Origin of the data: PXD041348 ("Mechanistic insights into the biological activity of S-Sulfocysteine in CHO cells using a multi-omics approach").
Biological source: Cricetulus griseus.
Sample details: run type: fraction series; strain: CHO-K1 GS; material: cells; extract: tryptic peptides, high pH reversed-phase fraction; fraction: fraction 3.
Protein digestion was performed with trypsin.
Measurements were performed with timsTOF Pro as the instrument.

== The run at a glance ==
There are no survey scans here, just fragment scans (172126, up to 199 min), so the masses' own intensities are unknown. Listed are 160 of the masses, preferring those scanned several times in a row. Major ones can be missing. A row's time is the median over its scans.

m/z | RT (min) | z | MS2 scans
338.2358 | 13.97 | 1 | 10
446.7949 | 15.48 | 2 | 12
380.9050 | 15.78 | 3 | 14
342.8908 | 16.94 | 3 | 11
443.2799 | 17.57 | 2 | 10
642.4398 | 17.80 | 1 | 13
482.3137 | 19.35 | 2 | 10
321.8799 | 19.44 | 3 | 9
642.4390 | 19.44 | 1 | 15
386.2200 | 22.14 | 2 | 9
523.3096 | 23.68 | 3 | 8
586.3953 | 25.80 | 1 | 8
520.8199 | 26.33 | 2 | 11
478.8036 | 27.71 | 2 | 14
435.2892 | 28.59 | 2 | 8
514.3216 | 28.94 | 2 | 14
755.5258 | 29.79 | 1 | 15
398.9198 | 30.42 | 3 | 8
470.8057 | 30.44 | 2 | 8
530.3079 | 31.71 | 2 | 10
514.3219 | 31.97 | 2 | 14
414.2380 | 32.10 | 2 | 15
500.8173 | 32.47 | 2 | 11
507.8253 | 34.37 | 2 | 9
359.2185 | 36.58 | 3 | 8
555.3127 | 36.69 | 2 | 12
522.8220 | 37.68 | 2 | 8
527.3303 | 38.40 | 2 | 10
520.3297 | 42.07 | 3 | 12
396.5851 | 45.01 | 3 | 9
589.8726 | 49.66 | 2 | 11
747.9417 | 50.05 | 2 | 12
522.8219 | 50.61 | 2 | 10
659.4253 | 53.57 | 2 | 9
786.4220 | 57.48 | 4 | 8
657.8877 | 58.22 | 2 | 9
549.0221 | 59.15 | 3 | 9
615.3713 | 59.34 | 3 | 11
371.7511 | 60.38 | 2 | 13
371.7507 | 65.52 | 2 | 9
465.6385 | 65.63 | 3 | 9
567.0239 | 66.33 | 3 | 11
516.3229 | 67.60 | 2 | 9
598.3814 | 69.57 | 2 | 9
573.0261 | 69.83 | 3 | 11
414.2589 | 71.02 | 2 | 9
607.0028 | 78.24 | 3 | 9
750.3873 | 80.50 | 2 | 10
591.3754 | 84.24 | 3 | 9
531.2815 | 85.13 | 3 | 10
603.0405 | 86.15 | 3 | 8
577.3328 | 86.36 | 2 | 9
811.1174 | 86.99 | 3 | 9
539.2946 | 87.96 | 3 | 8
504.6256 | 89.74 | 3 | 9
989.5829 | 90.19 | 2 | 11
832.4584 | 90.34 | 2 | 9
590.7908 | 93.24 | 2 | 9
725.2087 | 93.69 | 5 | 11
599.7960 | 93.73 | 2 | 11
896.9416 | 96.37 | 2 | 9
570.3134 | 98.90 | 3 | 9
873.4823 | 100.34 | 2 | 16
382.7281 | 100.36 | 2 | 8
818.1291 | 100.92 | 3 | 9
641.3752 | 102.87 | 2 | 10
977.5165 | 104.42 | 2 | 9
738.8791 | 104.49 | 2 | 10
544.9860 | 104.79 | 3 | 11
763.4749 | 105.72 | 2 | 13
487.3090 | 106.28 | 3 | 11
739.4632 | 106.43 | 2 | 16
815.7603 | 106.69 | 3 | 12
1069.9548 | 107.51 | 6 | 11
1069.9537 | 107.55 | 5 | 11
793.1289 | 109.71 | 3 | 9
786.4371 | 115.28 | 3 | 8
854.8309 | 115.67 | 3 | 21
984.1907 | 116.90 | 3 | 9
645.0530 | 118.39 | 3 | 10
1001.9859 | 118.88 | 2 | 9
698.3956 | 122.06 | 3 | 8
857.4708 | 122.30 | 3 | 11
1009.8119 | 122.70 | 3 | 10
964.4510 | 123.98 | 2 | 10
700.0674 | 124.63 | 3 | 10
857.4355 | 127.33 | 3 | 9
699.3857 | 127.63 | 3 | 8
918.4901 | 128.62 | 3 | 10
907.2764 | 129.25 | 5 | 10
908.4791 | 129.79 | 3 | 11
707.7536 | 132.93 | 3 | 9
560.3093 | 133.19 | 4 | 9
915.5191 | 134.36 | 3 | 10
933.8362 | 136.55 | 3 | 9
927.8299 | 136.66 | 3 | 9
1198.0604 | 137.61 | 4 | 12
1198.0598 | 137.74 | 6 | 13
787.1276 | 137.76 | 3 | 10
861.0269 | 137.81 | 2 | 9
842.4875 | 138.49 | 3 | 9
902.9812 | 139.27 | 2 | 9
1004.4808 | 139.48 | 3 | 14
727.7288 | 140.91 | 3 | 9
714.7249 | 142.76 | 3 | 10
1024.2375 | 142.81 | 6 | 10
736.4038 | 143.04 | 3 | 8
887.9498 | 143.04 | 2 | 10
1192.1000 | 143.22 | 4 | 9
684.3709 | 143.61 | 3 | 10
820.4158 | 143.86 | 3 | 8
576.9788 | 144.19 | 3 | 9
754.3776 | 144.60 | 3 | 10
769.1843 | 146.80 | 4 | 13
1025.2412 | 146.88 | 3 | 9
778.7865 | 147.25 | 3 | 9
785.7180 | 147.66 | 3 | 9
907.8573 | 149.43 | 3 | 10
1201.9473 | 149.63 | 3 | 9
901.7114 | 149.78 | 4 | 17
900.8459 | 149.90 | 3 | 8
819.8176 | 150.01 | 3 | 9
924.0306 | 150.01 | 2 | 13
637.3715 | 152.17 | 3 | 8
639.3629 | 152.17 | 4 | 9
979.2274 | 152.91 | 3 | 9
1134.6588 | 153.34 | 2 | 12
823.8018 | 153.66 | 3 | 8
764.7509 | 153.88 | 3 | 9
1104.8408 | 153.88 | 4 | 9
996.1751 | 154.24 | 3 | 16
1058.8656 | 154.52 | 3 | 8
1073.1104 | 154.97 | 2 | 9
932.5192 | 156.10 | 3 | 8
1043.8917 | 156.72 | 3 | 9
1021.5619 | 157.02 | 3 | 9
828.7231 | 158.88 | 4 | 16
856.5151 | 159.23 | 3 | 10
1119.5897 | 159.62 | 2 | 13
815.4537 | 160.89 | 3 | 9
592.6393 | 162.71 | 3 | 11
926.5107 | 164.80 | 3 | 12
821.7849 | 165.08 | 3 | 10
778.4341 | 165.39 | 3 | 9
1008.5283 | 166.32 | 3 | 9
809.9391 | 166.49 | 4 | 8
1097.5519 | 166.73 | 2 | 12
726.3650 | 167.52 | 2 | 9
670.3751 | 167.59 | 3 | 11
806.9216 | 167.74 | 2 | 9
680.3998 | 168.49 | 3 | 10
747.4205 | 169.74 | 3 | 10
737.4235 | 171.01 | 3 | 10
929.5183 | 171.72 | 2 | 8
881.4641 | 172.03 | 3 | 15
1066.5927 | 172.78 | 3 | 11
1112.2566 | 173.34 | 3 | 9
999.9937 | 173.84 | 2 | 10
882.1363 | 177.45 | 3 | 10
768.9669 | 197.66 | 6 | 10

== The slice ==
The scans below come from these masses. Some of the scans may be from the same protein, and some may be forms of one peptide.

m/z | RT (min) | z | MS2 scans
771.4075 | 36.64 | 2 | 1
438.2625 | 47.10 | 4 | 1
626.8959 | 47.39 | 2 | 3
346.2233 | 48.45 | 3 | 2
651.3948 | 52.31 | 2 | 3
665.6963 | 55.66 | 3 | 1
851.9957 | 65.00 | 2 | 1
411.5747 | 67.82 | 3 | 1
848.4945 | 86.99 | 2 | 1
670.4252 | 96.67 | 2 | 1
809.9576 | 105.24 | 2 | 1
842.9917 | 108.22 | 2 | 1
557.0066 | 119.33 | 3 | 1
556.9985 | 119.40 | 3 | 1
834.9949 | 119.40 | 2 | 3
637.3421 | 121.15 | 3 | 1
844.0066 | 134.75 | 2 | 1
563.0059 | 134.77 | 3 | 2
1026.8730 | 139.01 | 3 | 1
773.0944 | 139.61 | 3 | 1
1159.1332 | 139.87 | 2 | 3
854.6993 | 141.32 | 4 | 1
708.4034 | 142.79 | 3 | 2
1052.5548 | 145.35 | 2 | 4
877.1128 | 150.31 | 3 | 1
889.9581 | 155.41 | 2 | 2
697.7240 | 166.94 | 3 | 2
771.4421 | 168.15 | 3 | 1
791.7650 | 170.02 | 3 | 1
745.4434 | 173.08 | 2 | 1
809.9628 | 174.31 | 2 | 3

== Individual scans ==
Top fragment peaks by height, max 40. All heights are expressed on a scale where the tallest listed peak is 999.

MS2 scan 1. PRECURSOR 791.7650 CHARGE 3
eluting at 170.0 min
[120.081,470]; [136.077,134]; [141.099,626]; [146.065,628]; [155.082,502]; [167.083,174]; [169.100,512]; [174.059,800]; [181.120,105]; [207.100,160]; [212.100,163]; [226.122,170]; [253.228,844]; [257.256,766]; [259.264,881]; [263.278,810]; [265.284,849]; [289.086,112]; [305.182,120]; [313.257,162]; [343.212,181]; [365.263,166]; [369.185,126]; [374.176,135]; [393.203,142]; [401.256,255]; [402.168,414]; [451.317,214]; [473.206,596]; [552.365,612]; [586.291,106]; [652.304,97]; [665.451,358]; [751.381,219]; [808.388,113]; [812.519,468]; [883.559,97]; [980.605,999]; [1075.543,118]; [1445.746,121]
Best match: (+42.01)-MDLALGPGAAGPSNVPAFLTK(+304.21), probability 0.99
Source protein: Heat shock factor protein 1 isoform X3 (Hsf1, A0A9J7FLJ4)
Ions assigned: 980.605 y6; 174.059 b1; 146.065 a1; 552.365 y2; 473.206 b4; 155.082 int GP; 120.081 Imm-F; 812.519 y4; 402.168 b3; 665.451 y3; 451.317 y1; 374.176 a3; 1075.543 b12-H2O; 289.086 b2; 586.291 b5; 883.559 y5

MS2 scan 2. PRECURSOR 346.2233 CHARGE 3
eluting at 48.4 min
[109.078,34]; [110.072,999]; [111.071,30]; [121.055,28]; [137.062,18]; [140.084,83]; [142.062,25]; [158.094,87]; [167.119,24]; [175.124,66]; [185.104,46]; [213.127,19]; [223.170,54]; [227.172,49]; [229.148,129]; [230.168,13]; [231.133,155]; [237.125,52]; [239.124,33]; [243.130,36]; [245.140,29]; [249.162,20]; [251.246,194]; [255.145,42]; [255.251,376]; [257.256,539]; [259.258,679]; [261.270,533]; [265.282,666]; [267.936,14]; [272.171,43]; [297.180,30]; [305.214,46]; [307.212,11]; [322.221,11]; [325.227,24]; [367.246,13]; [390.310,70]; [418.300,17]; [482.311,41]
Best match: no reliable match

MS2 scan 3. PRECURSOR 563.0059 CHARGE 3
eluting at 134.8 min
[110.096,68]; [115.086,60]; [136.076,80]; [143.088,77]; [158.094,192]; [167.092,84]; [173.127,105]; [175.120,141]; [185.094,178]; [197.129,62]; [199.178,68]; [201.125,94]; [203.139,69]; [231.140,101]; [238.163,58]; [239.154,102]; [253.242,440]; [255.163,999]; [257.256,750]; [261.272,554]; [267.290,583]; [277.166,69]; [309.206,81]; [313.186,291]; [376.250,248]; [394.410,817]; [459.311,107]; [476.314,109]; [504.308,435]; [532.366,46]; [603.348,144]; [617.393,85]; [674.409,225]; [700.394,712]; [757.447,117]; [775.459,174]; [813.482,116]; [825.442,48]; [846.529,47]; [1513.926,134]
Best match: (+304.21)-AQIGTVLPSLIDR, probability 0.99
Source protein: CLIP-associating protein 1 (A0A8C2LSX3)
Ions assigned: 700.394 y6; 504.308 b2; 376.250 b1; 674.409 b4; 158.094 y1-NH3; 775.459 b5; 603.348 y5; 175.120 y1; 757.447 b5-H2O; 813.482 y7; 476.314 a2; 617.393 b3

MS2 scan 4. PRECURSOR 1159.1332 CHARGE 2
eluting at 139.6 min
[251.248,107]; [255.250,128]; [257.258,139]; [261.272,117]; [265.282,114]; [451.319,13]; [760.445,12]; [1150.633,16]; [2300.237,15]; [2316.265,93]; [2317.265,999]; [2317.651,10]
Best match: (+304.21)-QVLDGNSNPYDVFLK(+304.21), probability 0.60; or something unlisted, probability 0.40
Source protein: Discoidin domain-containing receptor 2 (Ddr2, G3HQK4), if the peptide is right
Ions assigned: 2317.265 parent; 1150.633 parent-NH3(2+); 451.319 y1; 760.445 b4

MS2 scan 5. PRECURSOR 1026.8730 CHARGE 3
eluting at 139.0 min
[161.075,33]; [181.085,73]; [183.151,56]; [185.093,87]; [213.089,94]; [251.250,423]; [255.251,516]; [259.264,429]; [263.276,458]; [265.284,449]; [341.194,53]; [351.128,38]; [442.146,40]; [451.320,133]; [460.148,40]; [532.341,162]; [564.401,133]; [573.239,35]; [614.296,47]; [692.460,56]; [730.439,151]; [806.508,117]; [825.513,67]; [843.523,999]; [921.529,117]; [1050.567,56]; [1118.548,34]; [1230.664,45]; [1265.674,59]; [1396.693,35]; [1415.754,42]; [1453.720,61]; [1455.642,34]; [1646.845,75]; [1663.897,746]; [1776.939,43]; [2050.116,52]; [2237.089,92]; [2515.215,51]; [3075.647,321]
Best match: (+304.21)-VGAPTIPDSC(+57.02)LPLGMSQEDNQLK(+304.21), probability 0.99
Source protein: Polyribonucleotide 5'-hydroxyl-kinase Clp1 (Clp1, G3HRH9)
Ions assigned: 843.523 b6; 532.341 b3; 730.439 b5; 564.401 y2; 451.320 y1; 921.529 y5; 806.508 y4; 1646.845 y12-NH3; 825.513 b6-H2O; 1453.720 y10; 1265.674 y8; 692.460 y3; 1050.567 y6; 2515.215 b21; 614.296 int PLGMSQ; 1776.939 y13; 1415.754 b11; 460.148 int PDSC(+57.02); 1396.693 y9; 1118.548 y17(2+)

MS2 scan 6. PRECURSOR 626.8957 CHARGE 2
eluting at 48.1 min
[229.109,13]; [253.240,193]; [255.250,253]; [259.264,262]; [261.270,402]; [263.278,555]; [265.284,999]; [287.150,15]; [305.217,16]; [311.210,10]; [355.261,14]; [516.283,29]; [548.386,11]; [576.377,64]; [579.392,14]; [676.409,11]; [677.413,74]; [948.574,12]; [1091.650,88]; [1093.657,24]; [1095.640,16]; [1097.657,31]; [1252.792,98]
Best match: no reliable match

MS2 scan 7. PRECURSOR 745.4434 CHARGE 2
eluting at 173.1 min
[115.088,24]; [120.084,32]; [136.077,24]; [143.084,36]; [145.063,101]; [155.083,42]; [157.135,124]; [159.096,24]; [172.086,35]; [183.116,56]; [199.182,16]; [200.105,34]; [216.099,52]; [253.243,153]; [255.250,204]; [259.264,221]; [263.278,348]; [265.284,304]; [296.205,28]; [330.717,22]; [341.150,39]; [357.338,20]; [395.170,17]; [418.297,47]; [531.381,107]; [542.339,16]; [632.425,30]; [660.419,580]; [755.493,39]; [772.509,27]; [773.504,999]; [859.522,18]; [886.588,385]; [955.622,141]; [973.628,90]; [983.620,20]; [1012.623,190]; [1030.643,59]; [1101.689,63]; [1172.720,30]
Best match: (+304.21)-LIEIISGAAALD, probability 0.99
Source protein: ATP synthase subunit gamma (LOC100760824, G3GR61)
Ions assigned: 773.504 b4; 660.419 b3; 886.588 b5; 1012.623 b7-H2O; 955.622 b6-H2O; 531.381 b2; 973.628 b6; 1101.689 b8; 1030.643 b7; 216.099 int SGA; 418.297 b1; 755.493 b4-H2O; 632.425 a3; 1172.720 b9

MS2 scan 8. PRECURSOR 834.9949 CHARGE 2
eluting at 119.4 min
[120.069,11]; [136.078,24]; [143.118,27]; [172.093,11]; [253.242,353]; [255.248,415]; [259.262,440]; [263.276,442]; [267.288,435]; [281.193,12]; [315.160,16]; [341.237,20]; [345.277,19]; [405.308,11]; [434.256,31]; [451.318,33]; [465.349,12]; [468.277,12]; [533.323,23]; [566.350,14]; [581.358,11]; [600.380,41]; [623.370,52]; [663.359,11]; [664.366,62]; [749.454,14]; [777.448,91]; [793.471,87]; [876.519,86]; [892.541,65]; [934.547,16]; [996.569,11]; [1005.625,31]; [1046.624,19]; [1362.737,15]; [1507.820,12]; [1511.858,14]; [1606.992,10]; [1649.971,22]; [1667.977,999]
Best match: (+304.21)-EVMIVGIGDK(+304.21), probability 0.90
Source protein: ATP synthase subunit gamma (LOC100760824, G3GR61)
Ions assigned: 777.448 b4; 793.471 y5; 876.519 b5; 892.541 y6; 664.366 b3; 623.370 y3; 451.318 y1; 1005.625 y7; 434.256 b1; 533.323 b2; 1046.624 b7; 566.350 y2; 749.454 a4

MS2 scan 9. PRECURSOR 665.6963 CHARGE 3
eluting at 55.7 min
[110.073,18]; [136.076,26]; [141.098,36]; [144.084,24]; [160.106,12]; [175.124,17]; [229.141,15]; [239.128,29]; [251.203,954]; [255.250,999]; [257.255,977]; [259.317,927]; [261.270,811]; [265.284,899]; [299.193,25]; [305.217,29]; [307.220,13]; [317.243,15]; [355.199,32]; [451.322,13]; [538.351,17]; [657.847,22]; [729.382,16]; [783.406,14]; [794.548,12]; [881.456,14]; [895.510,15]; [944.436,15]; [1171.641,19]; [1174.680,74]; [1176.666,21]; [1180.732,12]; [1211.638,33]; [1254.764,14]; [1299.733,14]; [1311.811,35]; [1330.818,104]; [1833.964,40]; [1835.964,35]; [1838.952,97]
Best match: (+304.21)-GK(+304.21)QEC(+57.02)MDSK(+304.21), probability 0.90
Source protein: Heat shock factor protein 1 isoform X3 (Hsf1, A0A9J7FLJ4)
Ions assigned: 305.217 tag ion; 538.351 y2; 729.382 b7(2+); 944.436 y5; 451.322 y1; 794.548 b2

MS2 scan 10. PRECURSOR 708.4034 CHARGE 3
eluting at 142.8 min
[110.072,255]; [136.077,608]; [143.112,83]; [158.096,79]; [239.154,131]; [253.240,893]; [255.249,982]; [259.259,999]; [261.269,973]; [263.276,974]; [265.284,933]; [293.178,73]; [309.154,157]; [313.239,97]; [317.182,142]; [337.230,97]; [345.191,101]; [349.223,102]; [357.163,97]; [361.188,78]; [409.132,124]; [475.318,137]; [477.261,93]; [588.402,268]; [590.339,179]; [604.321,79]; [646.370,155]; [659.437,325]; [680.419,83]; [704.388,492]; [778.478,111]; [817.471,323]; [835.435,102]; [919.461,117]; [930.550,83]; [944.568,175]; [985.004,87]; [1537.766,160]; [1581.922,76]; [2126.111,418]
Best match: (+304.21)-GDINLLMLGDPGTAK(+304.21), probability 0.90
Source protein: DNA replication licensing factor MCM5 (Mcm5, A0A9J7FTT2)
Ions assigned: 704.388 b4; 817.471 b5; 590.339 b3; 477.261 b2; 680.419 y4; 930.550 b6

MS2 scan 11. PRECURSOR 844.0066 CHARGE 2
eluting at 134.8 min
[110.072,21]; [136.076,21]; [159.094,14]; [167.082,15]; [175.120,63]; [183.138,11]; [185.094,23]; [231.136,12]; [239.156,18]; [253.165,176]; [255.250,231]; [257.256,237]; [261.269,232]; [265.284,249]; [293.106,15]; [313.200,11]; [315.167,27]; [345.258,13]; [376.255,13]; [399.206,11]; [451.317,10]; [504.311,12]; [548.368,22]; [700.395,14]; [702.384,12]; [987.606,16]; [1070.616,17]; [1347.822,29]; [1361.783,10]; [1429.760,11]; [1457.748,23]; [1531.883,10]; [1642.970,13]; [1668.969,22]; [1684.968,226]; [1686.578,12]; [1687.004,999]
The same neutral mass as scan 3, at another charge and at about the same time. Shared peaks include that scan's b1, b2, y1 and y6.
Best match: (+304.21)-AQIGTVLPSLIDR, probability 0.90
Source protein: CLIP-associating protein 1 (A0A8C2LSX3)
Ions assigned: 1687.004 parent; 175.120 y1; 1070.616 y10; 987.606 b7; 700.395 y6; 376.255 b1; 504.311 b2

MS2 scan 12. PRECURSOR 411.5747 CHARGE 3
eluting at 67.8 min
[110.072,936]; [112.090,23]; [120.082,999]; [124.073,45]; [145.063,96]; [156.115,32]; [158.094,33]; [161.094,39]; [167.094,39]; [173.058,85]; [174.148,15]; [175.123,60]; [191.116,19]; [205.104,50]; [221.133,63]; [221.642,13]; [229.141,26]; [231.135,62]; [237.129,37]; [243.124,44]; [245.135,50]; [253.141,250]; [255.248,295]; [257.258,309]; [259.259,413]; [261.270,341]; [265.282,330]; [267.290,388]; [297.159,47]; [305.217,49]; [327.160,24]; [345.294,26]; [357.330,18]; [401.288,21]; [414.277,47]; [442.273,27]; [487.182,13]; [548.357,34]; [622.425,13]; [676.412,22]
Best match: (+304.21)-HDGAFLIR, probability 0.95
Source protein: Growth factor receptor-bound protein 2 isoform X1 (Grb2, A0A9J7GBD5)
Ions assigned: 120.082 Imm-F; 110.072 Imm-H; 305.217 tag ion; 414.277 a1; 548.357 y4; 158.094 y1-NH3; 442.273 b1; 676.412 y6; 401.288 y3; 221.642 b1(2+)

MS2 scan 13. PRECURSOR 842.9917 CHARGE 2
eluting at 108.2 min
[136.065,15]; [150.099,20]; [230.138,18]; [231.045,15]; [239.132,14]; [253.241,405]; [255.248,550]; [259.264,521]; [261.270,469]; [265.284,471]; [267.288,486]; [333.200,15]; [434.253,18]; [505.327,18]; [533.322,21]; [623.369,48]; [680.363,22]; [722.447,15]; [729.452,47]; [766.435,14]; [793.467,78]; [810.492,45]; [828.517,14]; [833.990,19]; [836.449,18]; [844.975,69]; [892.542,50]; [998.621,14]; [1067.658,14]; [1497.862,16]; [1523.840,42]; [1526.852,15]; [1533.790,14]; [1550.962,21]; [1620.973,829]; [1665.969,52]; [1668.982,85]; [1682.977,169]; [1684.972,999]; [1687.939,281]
Relative to scan 8, the neutral mass is about 15.99 Da heavier. The peaks in common include scan 8's b1, b2, y3, y5 and y6. Shifted by that mass: that scan's b3 to 680.363.
Best match: (+304.21)-EVM(+15.99)IVGIGDK(+304.21), probability 0.90
Source protein: ATP synthase subunit gamma (LOC100760824, G3GR61)
Ions assigned: 1684.972 parent; 793.467 y5; 892.542 y6; 623.369 y3; 680.363 b3; 533.322 b2; 833.990 parent-H2O(2+); 434.253 b1; 505.327 a2; 828.517 b5-CH4SO; 998.621 b7-CH4SO

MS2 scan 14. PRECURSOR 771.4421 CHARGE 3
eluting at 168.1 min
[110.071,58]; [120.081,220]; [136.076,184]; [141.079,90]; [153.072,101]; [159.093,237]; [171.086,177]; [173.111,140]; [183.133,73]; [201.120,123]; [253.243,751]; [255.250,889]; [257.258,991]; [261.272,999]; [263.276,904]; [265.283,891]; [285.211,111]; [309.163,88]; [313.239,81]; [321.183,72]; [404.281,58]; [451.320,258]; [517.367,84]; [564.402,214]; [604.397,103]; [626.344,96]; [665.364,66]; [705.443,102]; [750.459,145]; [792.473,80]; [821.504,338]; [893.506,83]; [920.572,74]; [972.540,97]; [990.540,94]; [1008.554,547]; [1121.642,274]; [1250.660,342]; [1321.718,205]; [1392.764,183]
Best match: (+304.21)-VLSTSTDLEAAVADALK(+304.21), probability 0.99
Source protein: CLIP-associating protein 1 (A0A8C2LSX3)
Ions assigned: 1008.554 b7; 1250.660 b9; 821.504 y5; 1121.642 b8; 451.320 y1; 564.402 y2; 1321.718 b10; 1392.764 b11; 750.459 y4; 604.397 b3; 705.443 b4; 990.540 b7-H2O; 517.367 b2; 792.473 b5; 920.572 y6; 404.281 b1

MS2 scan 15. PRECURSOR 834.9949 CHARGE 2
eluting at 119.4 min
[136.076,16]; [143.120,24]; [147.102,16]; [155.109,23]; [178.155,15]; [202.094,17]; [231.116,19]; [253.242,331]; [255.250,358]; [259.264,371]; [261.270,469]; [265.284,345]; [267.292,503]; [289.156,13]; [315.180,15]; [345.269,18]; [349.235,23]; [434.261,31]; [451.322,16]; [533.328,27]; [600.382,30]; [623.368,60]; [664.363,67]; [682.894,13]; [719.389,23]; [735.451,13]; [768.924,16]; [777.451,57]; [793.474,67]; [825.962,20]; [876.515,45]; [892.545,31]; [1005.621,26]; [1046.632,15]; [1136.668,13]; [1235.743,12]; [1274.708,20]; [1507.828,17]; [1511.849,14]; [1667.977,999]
Same precursor as scan 8 and at about the same time. The peaks in common include that scan's b4, b5, b7, y1, y3, y5, y6 and y7.
Best match: (+304.21)-EVMIVGIGDK(+304.21), probability 0.90
Source protein: ATP synthase subunit gamma (LOC100760824, G3GR61)
Ions assigned: 664.363 b3; 793.474 y5; 623.368 y3; 777.451 b4; 876.515 b5; 434.261 b1; 892.545 y6; 533.328 b2; 1005.621 y7; 451.322 y1; 1046.632 b7; 1136.668 y8; 1235.743 y9

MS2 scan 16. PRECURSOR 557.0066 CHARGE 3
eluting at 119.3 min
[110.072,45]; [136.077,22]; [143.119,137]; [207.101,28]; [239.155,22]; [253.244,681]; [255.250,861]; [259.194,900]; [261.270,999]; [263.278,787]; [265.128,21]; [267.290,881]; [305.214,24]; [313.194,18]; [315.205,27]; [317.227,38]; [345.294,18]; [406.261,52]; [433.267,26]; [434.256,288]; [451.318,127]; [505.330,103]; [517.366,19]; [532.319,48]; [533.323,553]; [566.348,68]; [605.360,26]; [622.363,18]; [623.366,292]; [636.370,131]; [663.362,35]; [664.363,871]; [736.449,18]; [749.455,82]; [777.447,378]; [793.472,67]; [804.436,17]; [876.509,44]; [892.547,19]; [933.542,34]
The same neutral mass as scan 8, in a different charge state and at about the same time. Shared peaks include scan 8's b3, b4, b5, y1, y2, y3, y5 and y6.
Best match: (+304.21)-EVMIVGIGDK(+304.21), probability 0.90
Source protein: ATP synthase subunit gamma (LOC100760824, G3GR61)
Ions assigned: 664.363 b3; 533.323 b2; 777.447 b4; 623.366 y3; 434.256 b1; 636.370 a3; 451.318 y1; 505.330 a2; 749.455 a4; 566.348 y2; 793.472 y5; 406.261 a1; 876.509 b5; 933.542 b6; 605.360 y3-H2O; 305.214 tag ion; 892.547 y6; 736.449 y4

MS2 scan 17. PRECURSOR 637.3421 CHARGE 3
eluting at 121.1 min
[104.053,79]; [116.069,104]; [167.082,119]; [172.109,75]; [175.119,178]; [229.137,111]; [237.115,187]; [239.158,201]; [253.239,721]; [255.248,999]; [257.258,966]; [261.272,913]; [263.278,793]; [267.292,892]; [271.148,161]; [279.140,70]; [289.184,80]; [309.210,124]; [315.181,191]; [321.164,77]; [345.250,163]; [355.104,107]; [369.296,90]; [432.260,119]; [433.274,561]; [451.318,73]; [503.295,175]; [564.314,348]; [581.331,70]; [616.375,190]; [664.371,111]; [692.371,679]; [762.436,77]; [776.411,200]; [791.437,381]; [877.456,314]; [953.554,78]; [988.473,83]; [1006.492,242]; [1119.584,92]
Best match: (+304.21)-QMQVLETC(+57.02)IATVGR, probability 0.99
Source protein: Large ribosomal subunit protein uL2m (H671_1g1515, A0A061ILV1)
Ions assigned: 692.371 b3; 433.274 b1; 791.437 b4; 564.314 b2; 877.456 y8; 1006.492 y9; 776.411 y7; 616.375 y6; 175.119 y1; 503.295 y5; 432.260 y4; 664.371 a3; 1119.584 y10; 104.053 Imm-M

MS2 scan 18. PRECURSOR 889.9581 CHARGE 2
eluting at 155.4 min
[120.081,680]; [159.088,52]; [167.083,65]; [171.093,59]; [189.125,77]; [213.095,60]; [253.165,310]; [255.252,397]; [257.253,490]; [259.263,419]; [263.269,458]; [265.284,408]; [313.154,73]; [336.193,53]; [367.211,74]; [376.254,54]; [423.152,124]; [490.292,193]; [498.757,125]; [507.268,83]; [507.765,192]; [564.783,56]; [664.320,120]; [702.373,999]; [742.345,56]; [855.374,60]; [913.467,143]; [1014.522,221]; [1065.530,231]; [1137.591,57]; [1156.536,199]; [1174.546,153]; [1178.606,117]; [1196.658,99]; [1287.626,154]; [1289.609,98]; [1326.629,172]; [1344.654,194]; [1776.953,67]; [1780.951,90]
Best match: (+304.21)-ANPDPNTC(+57.02)LGVFGL, probability 0.99
Source protein: Transformer-2 protein homolog alpha (Tra2a, A0A8C2MMN2)
Ions assigned: 702.373 b4; 120.081 Imm-F; 1014.522 b7; 1156.536 b8-H2O; 1344.654 b10; 490.292 b2; 1326.629 b10-H2O; 1287.626 b9; 1174.546 b8; 913.467 b6; 1289.609 y12; 189.125 y2; 376.254 b1; 336.193 y3

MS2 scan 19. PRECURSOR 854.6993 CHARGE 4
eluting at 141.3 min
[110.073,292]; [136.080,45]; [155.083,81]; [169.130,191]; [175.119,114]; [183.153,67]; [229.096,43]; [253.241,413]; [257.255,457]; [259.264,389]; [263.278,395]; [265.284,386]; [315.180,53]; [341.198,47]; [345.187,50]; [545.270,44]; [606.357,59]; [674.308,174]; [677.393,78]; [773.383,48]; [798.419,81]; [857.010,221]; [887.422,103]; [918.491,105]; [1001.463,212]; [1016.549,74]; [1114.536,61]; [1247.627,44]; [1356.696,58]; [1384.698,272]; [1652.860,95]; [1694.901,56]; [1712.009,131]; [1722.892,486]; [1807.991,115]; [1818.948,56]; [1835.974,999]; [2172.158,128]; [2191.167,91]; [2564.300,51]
Best match: (+304.21)-MAVAAQ(-17.03)EGNAHPLGALP(+15.99)VGTLINNVESEPGR, probability 0.20; or (+304.21)-MAVAAQ(-17.03)EGNAHP(+15.99)LGALPVGTLINNVESEPGR, probability 0.10; or (+304.21)-M(+15.99)AVAAQEGN(-17.03)AHPLGALPVGTLINNVESEPGR, probability 0.05; or something unlisted, probability 0.65
Source protein: Large ribosomal subunit protein uL2m (H671_1g1515, A0A061ILV1), if the peptide is right
Ions assigned (first sequence): 110.073 Imm-H; 1001.463 y9; 674.308 y6; 175.119 y1; 887.422 y8; 677.393 b4; 1016.549 y20-NH3(2+); 1114.536 y10; 606.357 b3; 1818.948 b16; 773.383 y7; 545.270 y5

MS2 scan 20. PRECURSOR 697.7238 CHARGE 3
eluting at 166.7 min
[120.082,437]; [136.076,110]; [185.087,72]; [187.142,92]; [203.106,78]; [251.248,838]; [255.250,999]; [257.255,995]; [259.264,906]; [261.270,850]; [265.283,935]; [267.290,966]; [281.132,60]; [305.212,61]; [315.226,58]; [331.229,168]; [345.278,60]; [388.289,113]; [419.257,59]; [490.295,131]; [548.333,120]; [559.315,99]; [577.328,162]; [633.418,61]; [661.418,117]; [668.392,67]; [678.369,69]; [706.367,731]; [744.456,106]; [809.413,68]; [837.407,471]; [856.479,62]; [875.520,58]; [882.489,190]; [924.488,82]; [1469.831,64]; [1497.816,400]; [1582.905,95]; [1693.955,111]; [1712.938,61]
Best match: (+304.21)-NASEMIDK(+304.21)LTLTF, probability 0.99
Source protein: ATP synthase subunit gamma (LOC100760824, G3GR61)
Ions assigned: 706.367 b4; 837.407 b5; 120.082 Imm-F; 1497.816 b8; 577.328 b3; 490.295 b2; 661.418 int IDK(+304.21); 1693.955 b10-H2O; 559.315 b3-H2O; 678.369 a4; 809.413 a5; 1469.831 a8; 856.479 b10(2+); 305.212 tag ion; 419.257 b1

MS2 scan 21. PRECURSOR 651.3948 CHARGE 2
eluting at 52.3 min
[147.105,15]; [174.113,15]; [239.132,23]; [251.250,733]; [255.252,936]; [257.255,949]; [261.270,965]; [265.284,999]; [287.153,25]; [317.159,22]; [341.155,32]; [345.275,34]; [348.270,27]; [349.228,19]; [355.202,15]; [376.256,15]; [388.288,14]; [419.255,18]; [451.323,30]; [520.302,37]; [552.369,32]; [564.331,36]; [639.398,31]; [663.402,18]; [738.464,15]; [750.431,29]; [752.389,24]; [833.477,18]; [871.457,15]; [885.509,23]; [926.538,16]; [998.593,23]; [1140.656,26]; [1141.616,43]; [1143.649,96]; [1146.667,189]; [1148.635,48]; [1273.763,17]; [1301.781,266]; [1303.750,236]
Best match: (+304.21)-ASTVSTK(+304.21), probability 0.90
Source protein: CLIP-associating protein 1 (A0A8C2LSX3)
Ions assigned: 564.331 b3; 552.369 y2; 639.398 y3; 451.323 y1; 750.431 b5; 663.402 b4; 833.477 b6-H2O; 926.538 y6; 376.256 b1; 738.464 y4

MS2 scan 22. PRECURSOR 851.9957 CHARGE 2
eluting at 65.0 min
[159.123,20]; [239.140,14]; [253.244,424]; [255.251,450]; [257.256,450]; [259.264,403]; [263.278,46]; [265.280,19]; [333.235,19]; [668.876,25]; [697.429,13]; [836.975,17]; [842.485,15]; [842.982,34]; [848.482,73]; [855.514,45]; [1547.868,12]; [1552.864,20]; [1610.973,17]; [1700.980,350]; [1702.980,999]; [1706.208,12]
Best match: unknown

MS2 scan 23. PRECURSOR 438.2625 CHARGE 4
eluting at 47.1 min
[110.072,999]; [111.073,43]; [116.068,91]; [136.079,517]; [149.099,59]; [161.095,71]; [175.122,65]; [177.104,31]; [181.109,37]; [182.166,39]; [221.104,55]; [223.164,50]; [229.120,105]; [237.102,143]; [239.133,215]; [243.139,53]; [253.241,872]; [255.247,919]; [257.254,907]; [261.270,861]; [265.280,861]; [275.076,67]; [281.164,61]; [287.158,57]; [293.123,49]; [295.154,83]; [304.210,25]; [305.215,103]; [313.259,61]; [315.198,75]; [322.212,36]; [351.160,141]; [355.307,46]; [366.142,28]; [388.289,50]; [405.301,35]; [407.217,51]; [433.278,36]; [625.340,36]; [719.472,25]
Best match: (+304.21)-QK(+304.21)YPEHAIR, probability 0.90
Source protein: DNA replication licensing factor MCM5 (Mcm5, A0A9J7FTT2)
Ions assigned: 110.072 Imm-H; 305.215 tag ion; 175.122 y1; 433.278 b1; 625.340 y5

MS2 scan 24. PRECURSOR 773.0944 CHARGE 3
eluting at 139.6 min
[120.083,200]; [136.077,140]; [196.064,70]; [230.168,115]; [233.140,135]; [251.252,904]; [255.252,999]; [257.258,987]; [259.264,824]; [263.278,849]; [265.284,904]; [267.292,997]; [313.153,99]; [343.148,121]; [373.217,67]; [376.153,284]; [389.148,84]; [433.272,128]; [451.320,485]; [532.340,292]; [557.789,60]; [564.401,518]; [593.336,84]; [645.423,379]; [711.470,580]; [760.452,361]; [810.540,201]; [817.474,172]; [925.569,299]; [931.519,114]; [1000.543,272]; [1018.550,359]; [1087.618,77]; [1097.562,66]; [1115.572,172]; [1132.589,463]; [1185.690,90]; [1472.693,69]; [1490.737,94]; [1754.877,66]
Best match: (+304.21)-QVLDGNSNPYDVFLK(+304.21), probability 0.99
Source protein: Discoidin domain-containing receptor 2 (Ddr2, G3HQK4)
Ions assigned: 711.470 y3; 564.401 y2; 451.320 y1; 1132.589 b8; 645.423 b3; 760.452 b4; 1018.550 b7; 925.569 y5; 532.340 b2; 376.153 int PYD; 1000.543 b7-H2O; 810.540 y4; 120.083 Imm-F; 817.474 b5; 1115.572 b8-NH3; 136.077 Imm-Y; 433.272 b1; 931.519 b6; 1185.690 y7; 593.336 y7(2+)

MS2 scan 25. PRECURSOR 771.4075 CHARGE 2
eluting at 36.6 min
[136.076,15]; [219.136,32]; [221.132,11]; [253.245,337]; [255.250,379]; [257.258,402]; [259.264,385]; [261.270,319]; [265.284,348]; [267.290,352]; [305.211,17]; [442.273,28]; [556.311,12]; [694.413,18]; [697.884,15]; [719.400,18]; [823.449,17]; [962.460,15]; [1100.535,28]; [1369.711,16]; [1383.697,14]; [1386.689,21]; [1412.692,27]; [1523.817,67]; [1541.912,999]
Best match: (+304.21)-HNYENK(+304.21)E, probability 0.90
Source protein: Complex III subunit 9 (LOC100774773, G3HP15)
Ions assigned: 442.273 b1; 1100.535 y6; 694.413 y3; 305.211 tag ion; 823.449 y4; 136.076 Imm-Y; 962.460 b5; 697.884 b6(2+); 556.311 b2

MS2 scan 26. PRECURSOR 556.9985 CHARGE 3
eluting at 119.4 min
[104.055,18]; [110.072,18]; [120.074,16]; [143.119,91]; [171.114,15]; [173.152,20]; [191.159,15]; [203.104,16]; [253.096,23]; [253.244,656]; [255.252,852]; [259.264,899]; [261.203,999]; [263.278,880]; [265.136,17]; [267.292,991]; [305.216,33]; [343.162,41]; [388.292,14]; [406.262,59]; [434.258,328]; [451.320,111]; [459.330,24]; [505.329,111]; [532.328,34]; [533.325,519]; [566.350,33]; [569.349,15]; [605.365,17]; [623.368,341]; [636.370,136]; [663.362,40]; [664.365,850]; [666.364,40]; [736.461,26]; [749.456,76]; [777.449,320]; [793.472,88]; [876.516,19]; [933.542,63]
The same neutral mass as scan 8, in a different charge state and at about the same time. The peaks in common include scan 8's b2, b3, b4, b5, y1, y2, y3 and y5.
Best match: (+304.21)-EVMIVGIGDK(+304.21), probability 0.99
Source protein: ATP synthase subunit gamma (LOC100760824, G3GR61)
Ions assigned: 664.365 b3; 533.325 b2; 623.368 y3; 434.258 b1; 777.449 b4; 636.370 a3; 505.329 a2; 451.320 y1; 793.472 y5; 749.456 a4; 933.542 b6; 406.262 a1; 343.162 int GIGD; 566.350 y2; 305.216 tag ion; 736.461 y4; 876.516 b5; 104.055 Imm-M; 605.365 y3-H2O

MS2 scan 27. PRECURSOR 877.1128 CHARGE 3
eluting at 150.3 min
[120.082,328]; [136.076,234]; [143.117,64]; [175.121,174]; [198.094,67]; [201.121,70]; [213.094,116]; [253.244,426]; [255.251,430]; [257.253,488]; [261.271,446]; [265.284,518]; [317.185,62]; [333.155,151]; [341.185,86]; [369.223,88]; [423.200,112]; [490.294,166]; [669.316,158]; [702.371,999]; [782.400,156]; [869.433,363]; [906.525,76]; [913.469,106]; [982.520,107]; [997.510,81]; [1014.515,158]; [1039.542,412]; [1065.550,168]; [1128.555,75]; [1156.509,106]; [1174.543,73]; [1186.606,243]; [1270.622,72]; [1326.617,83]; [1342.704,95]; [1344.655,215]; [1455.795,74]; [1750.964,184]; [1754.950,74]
Relative to scan 18, the neutral mass is about 850.41 Da heavier. The peaks in common include that scan's b2, b4, b6, b7, b8 and b10. Moved by the same mass: scan 18's y2 to 1039.542 (y9 here), y3 to 1186.606 (y10 here).
Best match: (+304.21)-ANPDPNTC(+57.02)LGVFGLSLYTTER, probability 0.99
Source protein: Transformer-2 protein homolog alpha (Tra2a, A0A8C2MMN2)
Ions assigned: 702.371 b4; 1039.542 y9; 869.433 y7; 120.082 Imm-F; 1186.606 y10; 136.076 Imm-Y; 1344.655 b10; 175.121 y1; 490.294 b2; 669.316 y5; 1014.515 b7; 782.400 y6; 982.520 y8; 913.469 b6; 1342.704 y12; 1455.795 y13; 1174.543 b8; 1270.622 b9-NH3; 201.121 int LS

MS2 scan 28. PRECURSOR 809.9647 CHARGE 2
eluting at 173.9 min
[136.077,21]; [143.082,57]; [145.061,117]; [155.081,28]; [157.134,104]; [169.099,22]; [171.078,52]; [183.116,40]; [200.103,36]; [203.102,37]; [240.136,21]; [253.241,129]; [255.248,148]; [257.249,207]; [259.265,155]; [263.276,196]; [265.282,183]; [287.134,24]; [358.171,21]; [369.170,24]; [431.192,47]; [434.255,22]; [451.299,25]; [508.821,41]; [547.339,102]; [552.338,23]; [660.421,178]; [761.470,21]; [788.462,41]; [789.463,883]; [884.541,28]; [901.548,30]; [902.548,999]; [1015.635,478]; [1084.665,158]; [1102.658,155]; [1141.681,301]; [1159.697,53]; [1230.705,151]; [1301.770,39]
Compared with scan 7, the neutral mass is about 129.04 Da heavier. Shifted by that mass: scan 7's b1 to 547.339 (b2 here), b2 to 660.421 (b3 here), b3 to 789.463 (b4 here), b4 to 902.548 (b5 here), b5 to 1015.635 (b6 here).
Best match: (+304.21)-ELIEIISGAAALD, probability 0.99
Source protein: ATP synthase subunit gamma (LOC100760824, G3GR61)
Ions assigned: 902.548 b5; 789.463 b4; 1015.635 b6; 1141.681 b8-H2O; 660.421 b3; 1084.665 b7-H2O; 1102.658 b7; 1230.705 b9; 145.061 int SG; 547.339 b2; 143.082 int AA; 1159.697 b8; 1301.770 b10; 200.103 int GAA; 884.541 b5-H2O; 287.134 int SGAA; 434.255 b1; 761.470 a4

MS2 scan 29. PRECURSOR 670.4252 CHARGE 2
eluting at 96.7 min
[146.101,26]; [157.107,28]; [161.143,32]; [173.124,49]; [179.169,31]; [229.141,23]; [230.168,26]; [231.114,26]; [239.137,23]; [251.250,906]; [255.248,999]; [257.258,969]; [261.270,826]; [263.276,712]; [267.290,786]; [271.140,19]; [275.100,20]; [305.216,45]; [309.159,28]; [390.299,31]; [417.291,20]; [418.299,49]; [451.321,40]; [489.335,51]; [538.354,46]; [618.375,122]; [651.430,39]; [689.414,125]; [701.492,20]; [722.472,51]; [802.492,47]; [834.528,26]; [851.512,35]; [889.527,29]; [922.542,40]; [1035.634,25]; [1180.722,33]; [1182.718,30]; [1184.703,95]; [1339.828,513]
Best match: (+304.21)-IAEALSK(+304.21), probability 0.90
Source protein: DNA replication licensing factor MCM5 (Mcm5, A0A9J7FTT2)
Ions assigned: 689.414 b4; 618.375 b3; 722.472 y4; 489.335 b2; 418.299 b1; 802.492 b5; 538.354 y2; 305.216 tag ion; 922.542 y6; 451.321 y1; 651.430 y3; 851.512 y5; 390.299 a1; 889.527 b6

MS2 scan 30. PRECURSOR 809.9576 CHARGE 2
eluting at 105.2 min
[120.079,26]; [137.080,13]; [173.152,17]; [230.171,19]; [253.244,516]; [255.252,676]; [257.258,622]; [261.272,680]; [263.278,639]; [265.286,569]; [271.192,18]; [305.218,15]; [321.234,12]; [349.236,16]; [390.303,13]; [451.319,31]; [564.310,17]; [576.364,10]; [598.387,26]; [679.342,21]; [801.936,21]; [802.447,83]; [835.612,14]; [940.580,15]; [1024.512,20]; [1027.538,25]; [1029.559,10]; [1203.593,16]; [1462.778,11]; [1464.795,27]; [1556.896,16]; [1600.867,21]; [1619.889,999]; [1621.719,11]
Best match: (+304.21)-C(+57.02)VDFQTLK(+304.21), probability 0.90
Source protein: DNA replication licensing factor MCM5 (Mcm5, A0A9J7FTT2)
Ions assigned: 451.319 y1; 120.079 Imm-F; 679.342 b3; 564.310 b2; 940.580 y5

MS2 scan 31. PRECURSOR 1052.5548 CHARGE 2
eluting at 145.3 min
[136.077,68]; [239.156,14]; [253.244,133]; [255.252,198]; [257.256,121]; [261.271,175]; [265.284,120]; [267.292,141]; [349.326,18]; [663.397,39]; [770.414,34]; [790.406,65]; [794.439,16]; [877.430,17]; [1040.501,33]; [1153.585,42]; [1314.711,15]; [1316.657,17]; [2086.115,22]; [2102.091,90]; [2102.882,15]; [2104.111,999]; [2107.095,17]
Best match: (+304.21)-C(+57.02)PLDPYFIMPDK(+304.21), probability 0.90
Source protein: DNA replication licensing factor MCM5 (Mcm5, A0A9J7FTT2)
Ions assigned: 2104.111 parent; 136.077 Imm-Y; 790.406 b4; 663.397 y3; 794.439 y4; 1314.711 y8

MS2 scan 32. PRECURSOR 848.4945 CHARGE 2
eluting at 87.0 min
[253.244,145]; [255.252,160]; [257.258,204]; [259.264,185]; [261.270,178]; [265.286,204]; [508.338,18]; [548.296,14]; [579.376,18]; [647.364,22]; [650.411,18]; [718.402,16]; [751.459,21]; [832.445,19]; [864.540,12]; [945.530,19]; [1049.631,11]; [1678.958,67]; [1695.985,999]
Best match: (+304.21)-NEVANLTAAGK(+304.21), probability 0.90
Source protein: ATP synthase subunit gamma (LOC100760824, G3GR61)
Ions assigned: 1695.985 parent; 647.364 b3; 751.459 y5; 832.445 b5; 945.530 b6; 650.411 y4; 579.376 y3; 508.338 y2; 718.402 b4; 548.296 b2; 864.540 y6; 1049.631 y8

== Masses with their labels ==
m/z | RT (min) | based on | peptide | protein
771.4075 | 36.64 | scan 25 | (+304.21)-HNYENK(+304.21)E | Complex III subunit 9 (G3HP15)
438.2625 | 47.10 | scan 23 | (+304.21)-QK(+304.21)YPEHAIR | Mcm5
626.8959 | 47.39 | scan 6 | unassigned | -
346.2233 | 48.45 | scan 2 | unassigned | -
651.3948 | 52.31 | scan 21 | (+304.21)-ASTVSTK(+304.21) | CLIP-associating protein 1 (A0A8C2LSX3)
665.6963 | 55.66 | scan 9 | (+304.21)-GK(+304.21)QEC(+57.02)MDSK(+304.21) | Hsf1
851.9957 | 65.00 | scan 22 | unassigned | -
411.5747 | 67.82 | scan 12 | (+304.21)-HDGAFLIR | Grb2
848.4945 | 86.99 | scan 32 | (+304.21)-NEVANLTAAGK(+304.21) | ATP synthase subunit gamma (G3GR61)
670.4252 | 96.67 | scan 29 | (+304.21)-IAEALSK(+304.21) | Mcm5
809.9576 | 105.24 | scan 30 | (+304.21)-C(+57.02)VDFQTLK(+304.21) | Mcm5
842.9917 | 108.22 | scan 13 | (+304.21)-EVM(+15.99)IVGIGDK(+304.21) | ATP synthase subunit gamma (G3GR61)
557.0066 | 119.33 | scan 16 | (+304.21)-EVMIVGIGDK(+304.21) | ATP synthase subunit gamma (G3GR61)
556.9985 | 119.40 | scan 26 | (+304.21)-EVMIVGIGDK(+304.21) | ATP synthase subunit gamma (G3GR61)
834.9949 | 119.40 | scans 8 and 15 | (+304.21)-EVMIVGIGDK(+304.21) | ATP synthase subunit gamma (G3GR61)
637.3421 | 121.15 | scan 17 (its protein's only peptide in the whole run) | (+304.21)-QMQVLETC(+57.02)IATVGR | Large ribosomal subunit protein uL2m (A0A061ILV1) (rests on one peptide)
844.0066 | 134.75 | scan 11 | (+304.21)-AQIGTVLPSLIDR | CLIP-associating protein 1 (A0A8C2LSX3)
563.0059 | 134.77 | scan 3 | (+304.21)-AQIGTVLPSLIDR | CLIP-associating protein 1 (A0A8C2LSX3)
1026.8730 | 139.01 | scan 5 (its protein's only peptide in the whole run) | (+304.21)-VGAPTIPDSC(+57.02)LPLGMSQEDNQLK(+304.21) | Clp1 (rests on one peptide)
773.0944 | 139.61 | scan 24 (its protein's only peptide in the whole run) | (+304.21)-QVLDGNSNPYDVFLK(+304.21) | Ddr2 (rests on one peptide)
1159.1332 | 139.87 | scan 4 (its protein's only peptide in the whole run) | (+304.21)-QVLDGNSNPYDVFLK(+304.21) (uncertain) | Ddr2, if the peptide is right (rests on one peptide)
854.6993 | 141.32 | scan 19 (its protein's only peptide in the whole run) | (+304.21)-MAVAAQ(-17.03)EGNAHPLGALP(+15.99)VGTLINNVESEPGR (only a guess) | Large ribosomal subunit protein uL2m (A0A061ILV1), if the peptide is right (rests on one peptide)
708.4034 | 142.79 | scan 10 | (+304.21)-GDINLLMLGDPGTAK(+304.21) | Mcm5
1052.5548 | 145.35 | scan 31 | (+304.21)-C(+57.02)PLDPYFIMPDK(+304.21) | Mcm5
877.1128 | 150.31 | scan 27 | (+304.21)-ANPDPNTC(+57.02)LGVFGLSLYTTER | Tra2a
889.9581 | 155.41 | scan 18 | (+304.21)-ANPDPNTC(+57.02)LGVFGL | Tra2a
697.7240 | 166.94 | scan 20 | (+304.21)-NASEMIDK(+304.21)LTLTF | ATP synthase subunit gamma (G3GR61)
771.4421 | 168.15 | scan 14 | (+304.21)-VLSTSTDLEAAVADALK(+304.21) | CLIP-associating protein 1 (A0A8C2LSX3)
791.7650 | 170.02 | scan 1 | (+42.01)-MDLALGPGAAGPSNVPAFLTK(+304.21) | Hsf1
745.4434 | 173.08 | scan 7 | (+304.21)-LIEIISGAAALD | ATP synthase subunit gamma (G3GR61)
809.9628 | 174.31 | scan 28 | (+304.21)-ELIEIISGAAALD | ATP synthase subunit gamma (G3GR61)

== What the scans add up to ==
- Scans 1 and 9: 2 peptides of Heat shock factor protein 1 isoform X3 (Hsf1, A0A9J7FLJ4). These scans cover residues 1-21 and 149-157 of its 553 residues.
- Scans 3, 11, 14 and 21: 3 peptides of CLIP-associating protein 1 (A0A8C2LSX3). These scans cover residues 87-99, 581-587 and 794-810 of its 1539 residues.
- Scans 7, 8, 13, 15, 16, 20, 26, 28 and 32: 5 peptides of ATP synthase subunit gamma (LOC100760824, G3GR61). These scans cover residues 116-136, 263-275 and 286-298 of its 298 residues.
- Scans 10, 23, 29, 30 and 31: 5 peptides of DNA replication licensing factor MCM5 (Mcm5, A0A9J7FTT2). These scans cover residues 242-253, 256-263, 408-422, 654-660 and 736-744 of its 769 residues.
- Scans 18 and 27: 2 peptides of Transformer-2 protein homolog alpha (Tra2a, A0A8C2MMN2). These scans cover residues 111-131 of its 282 residues.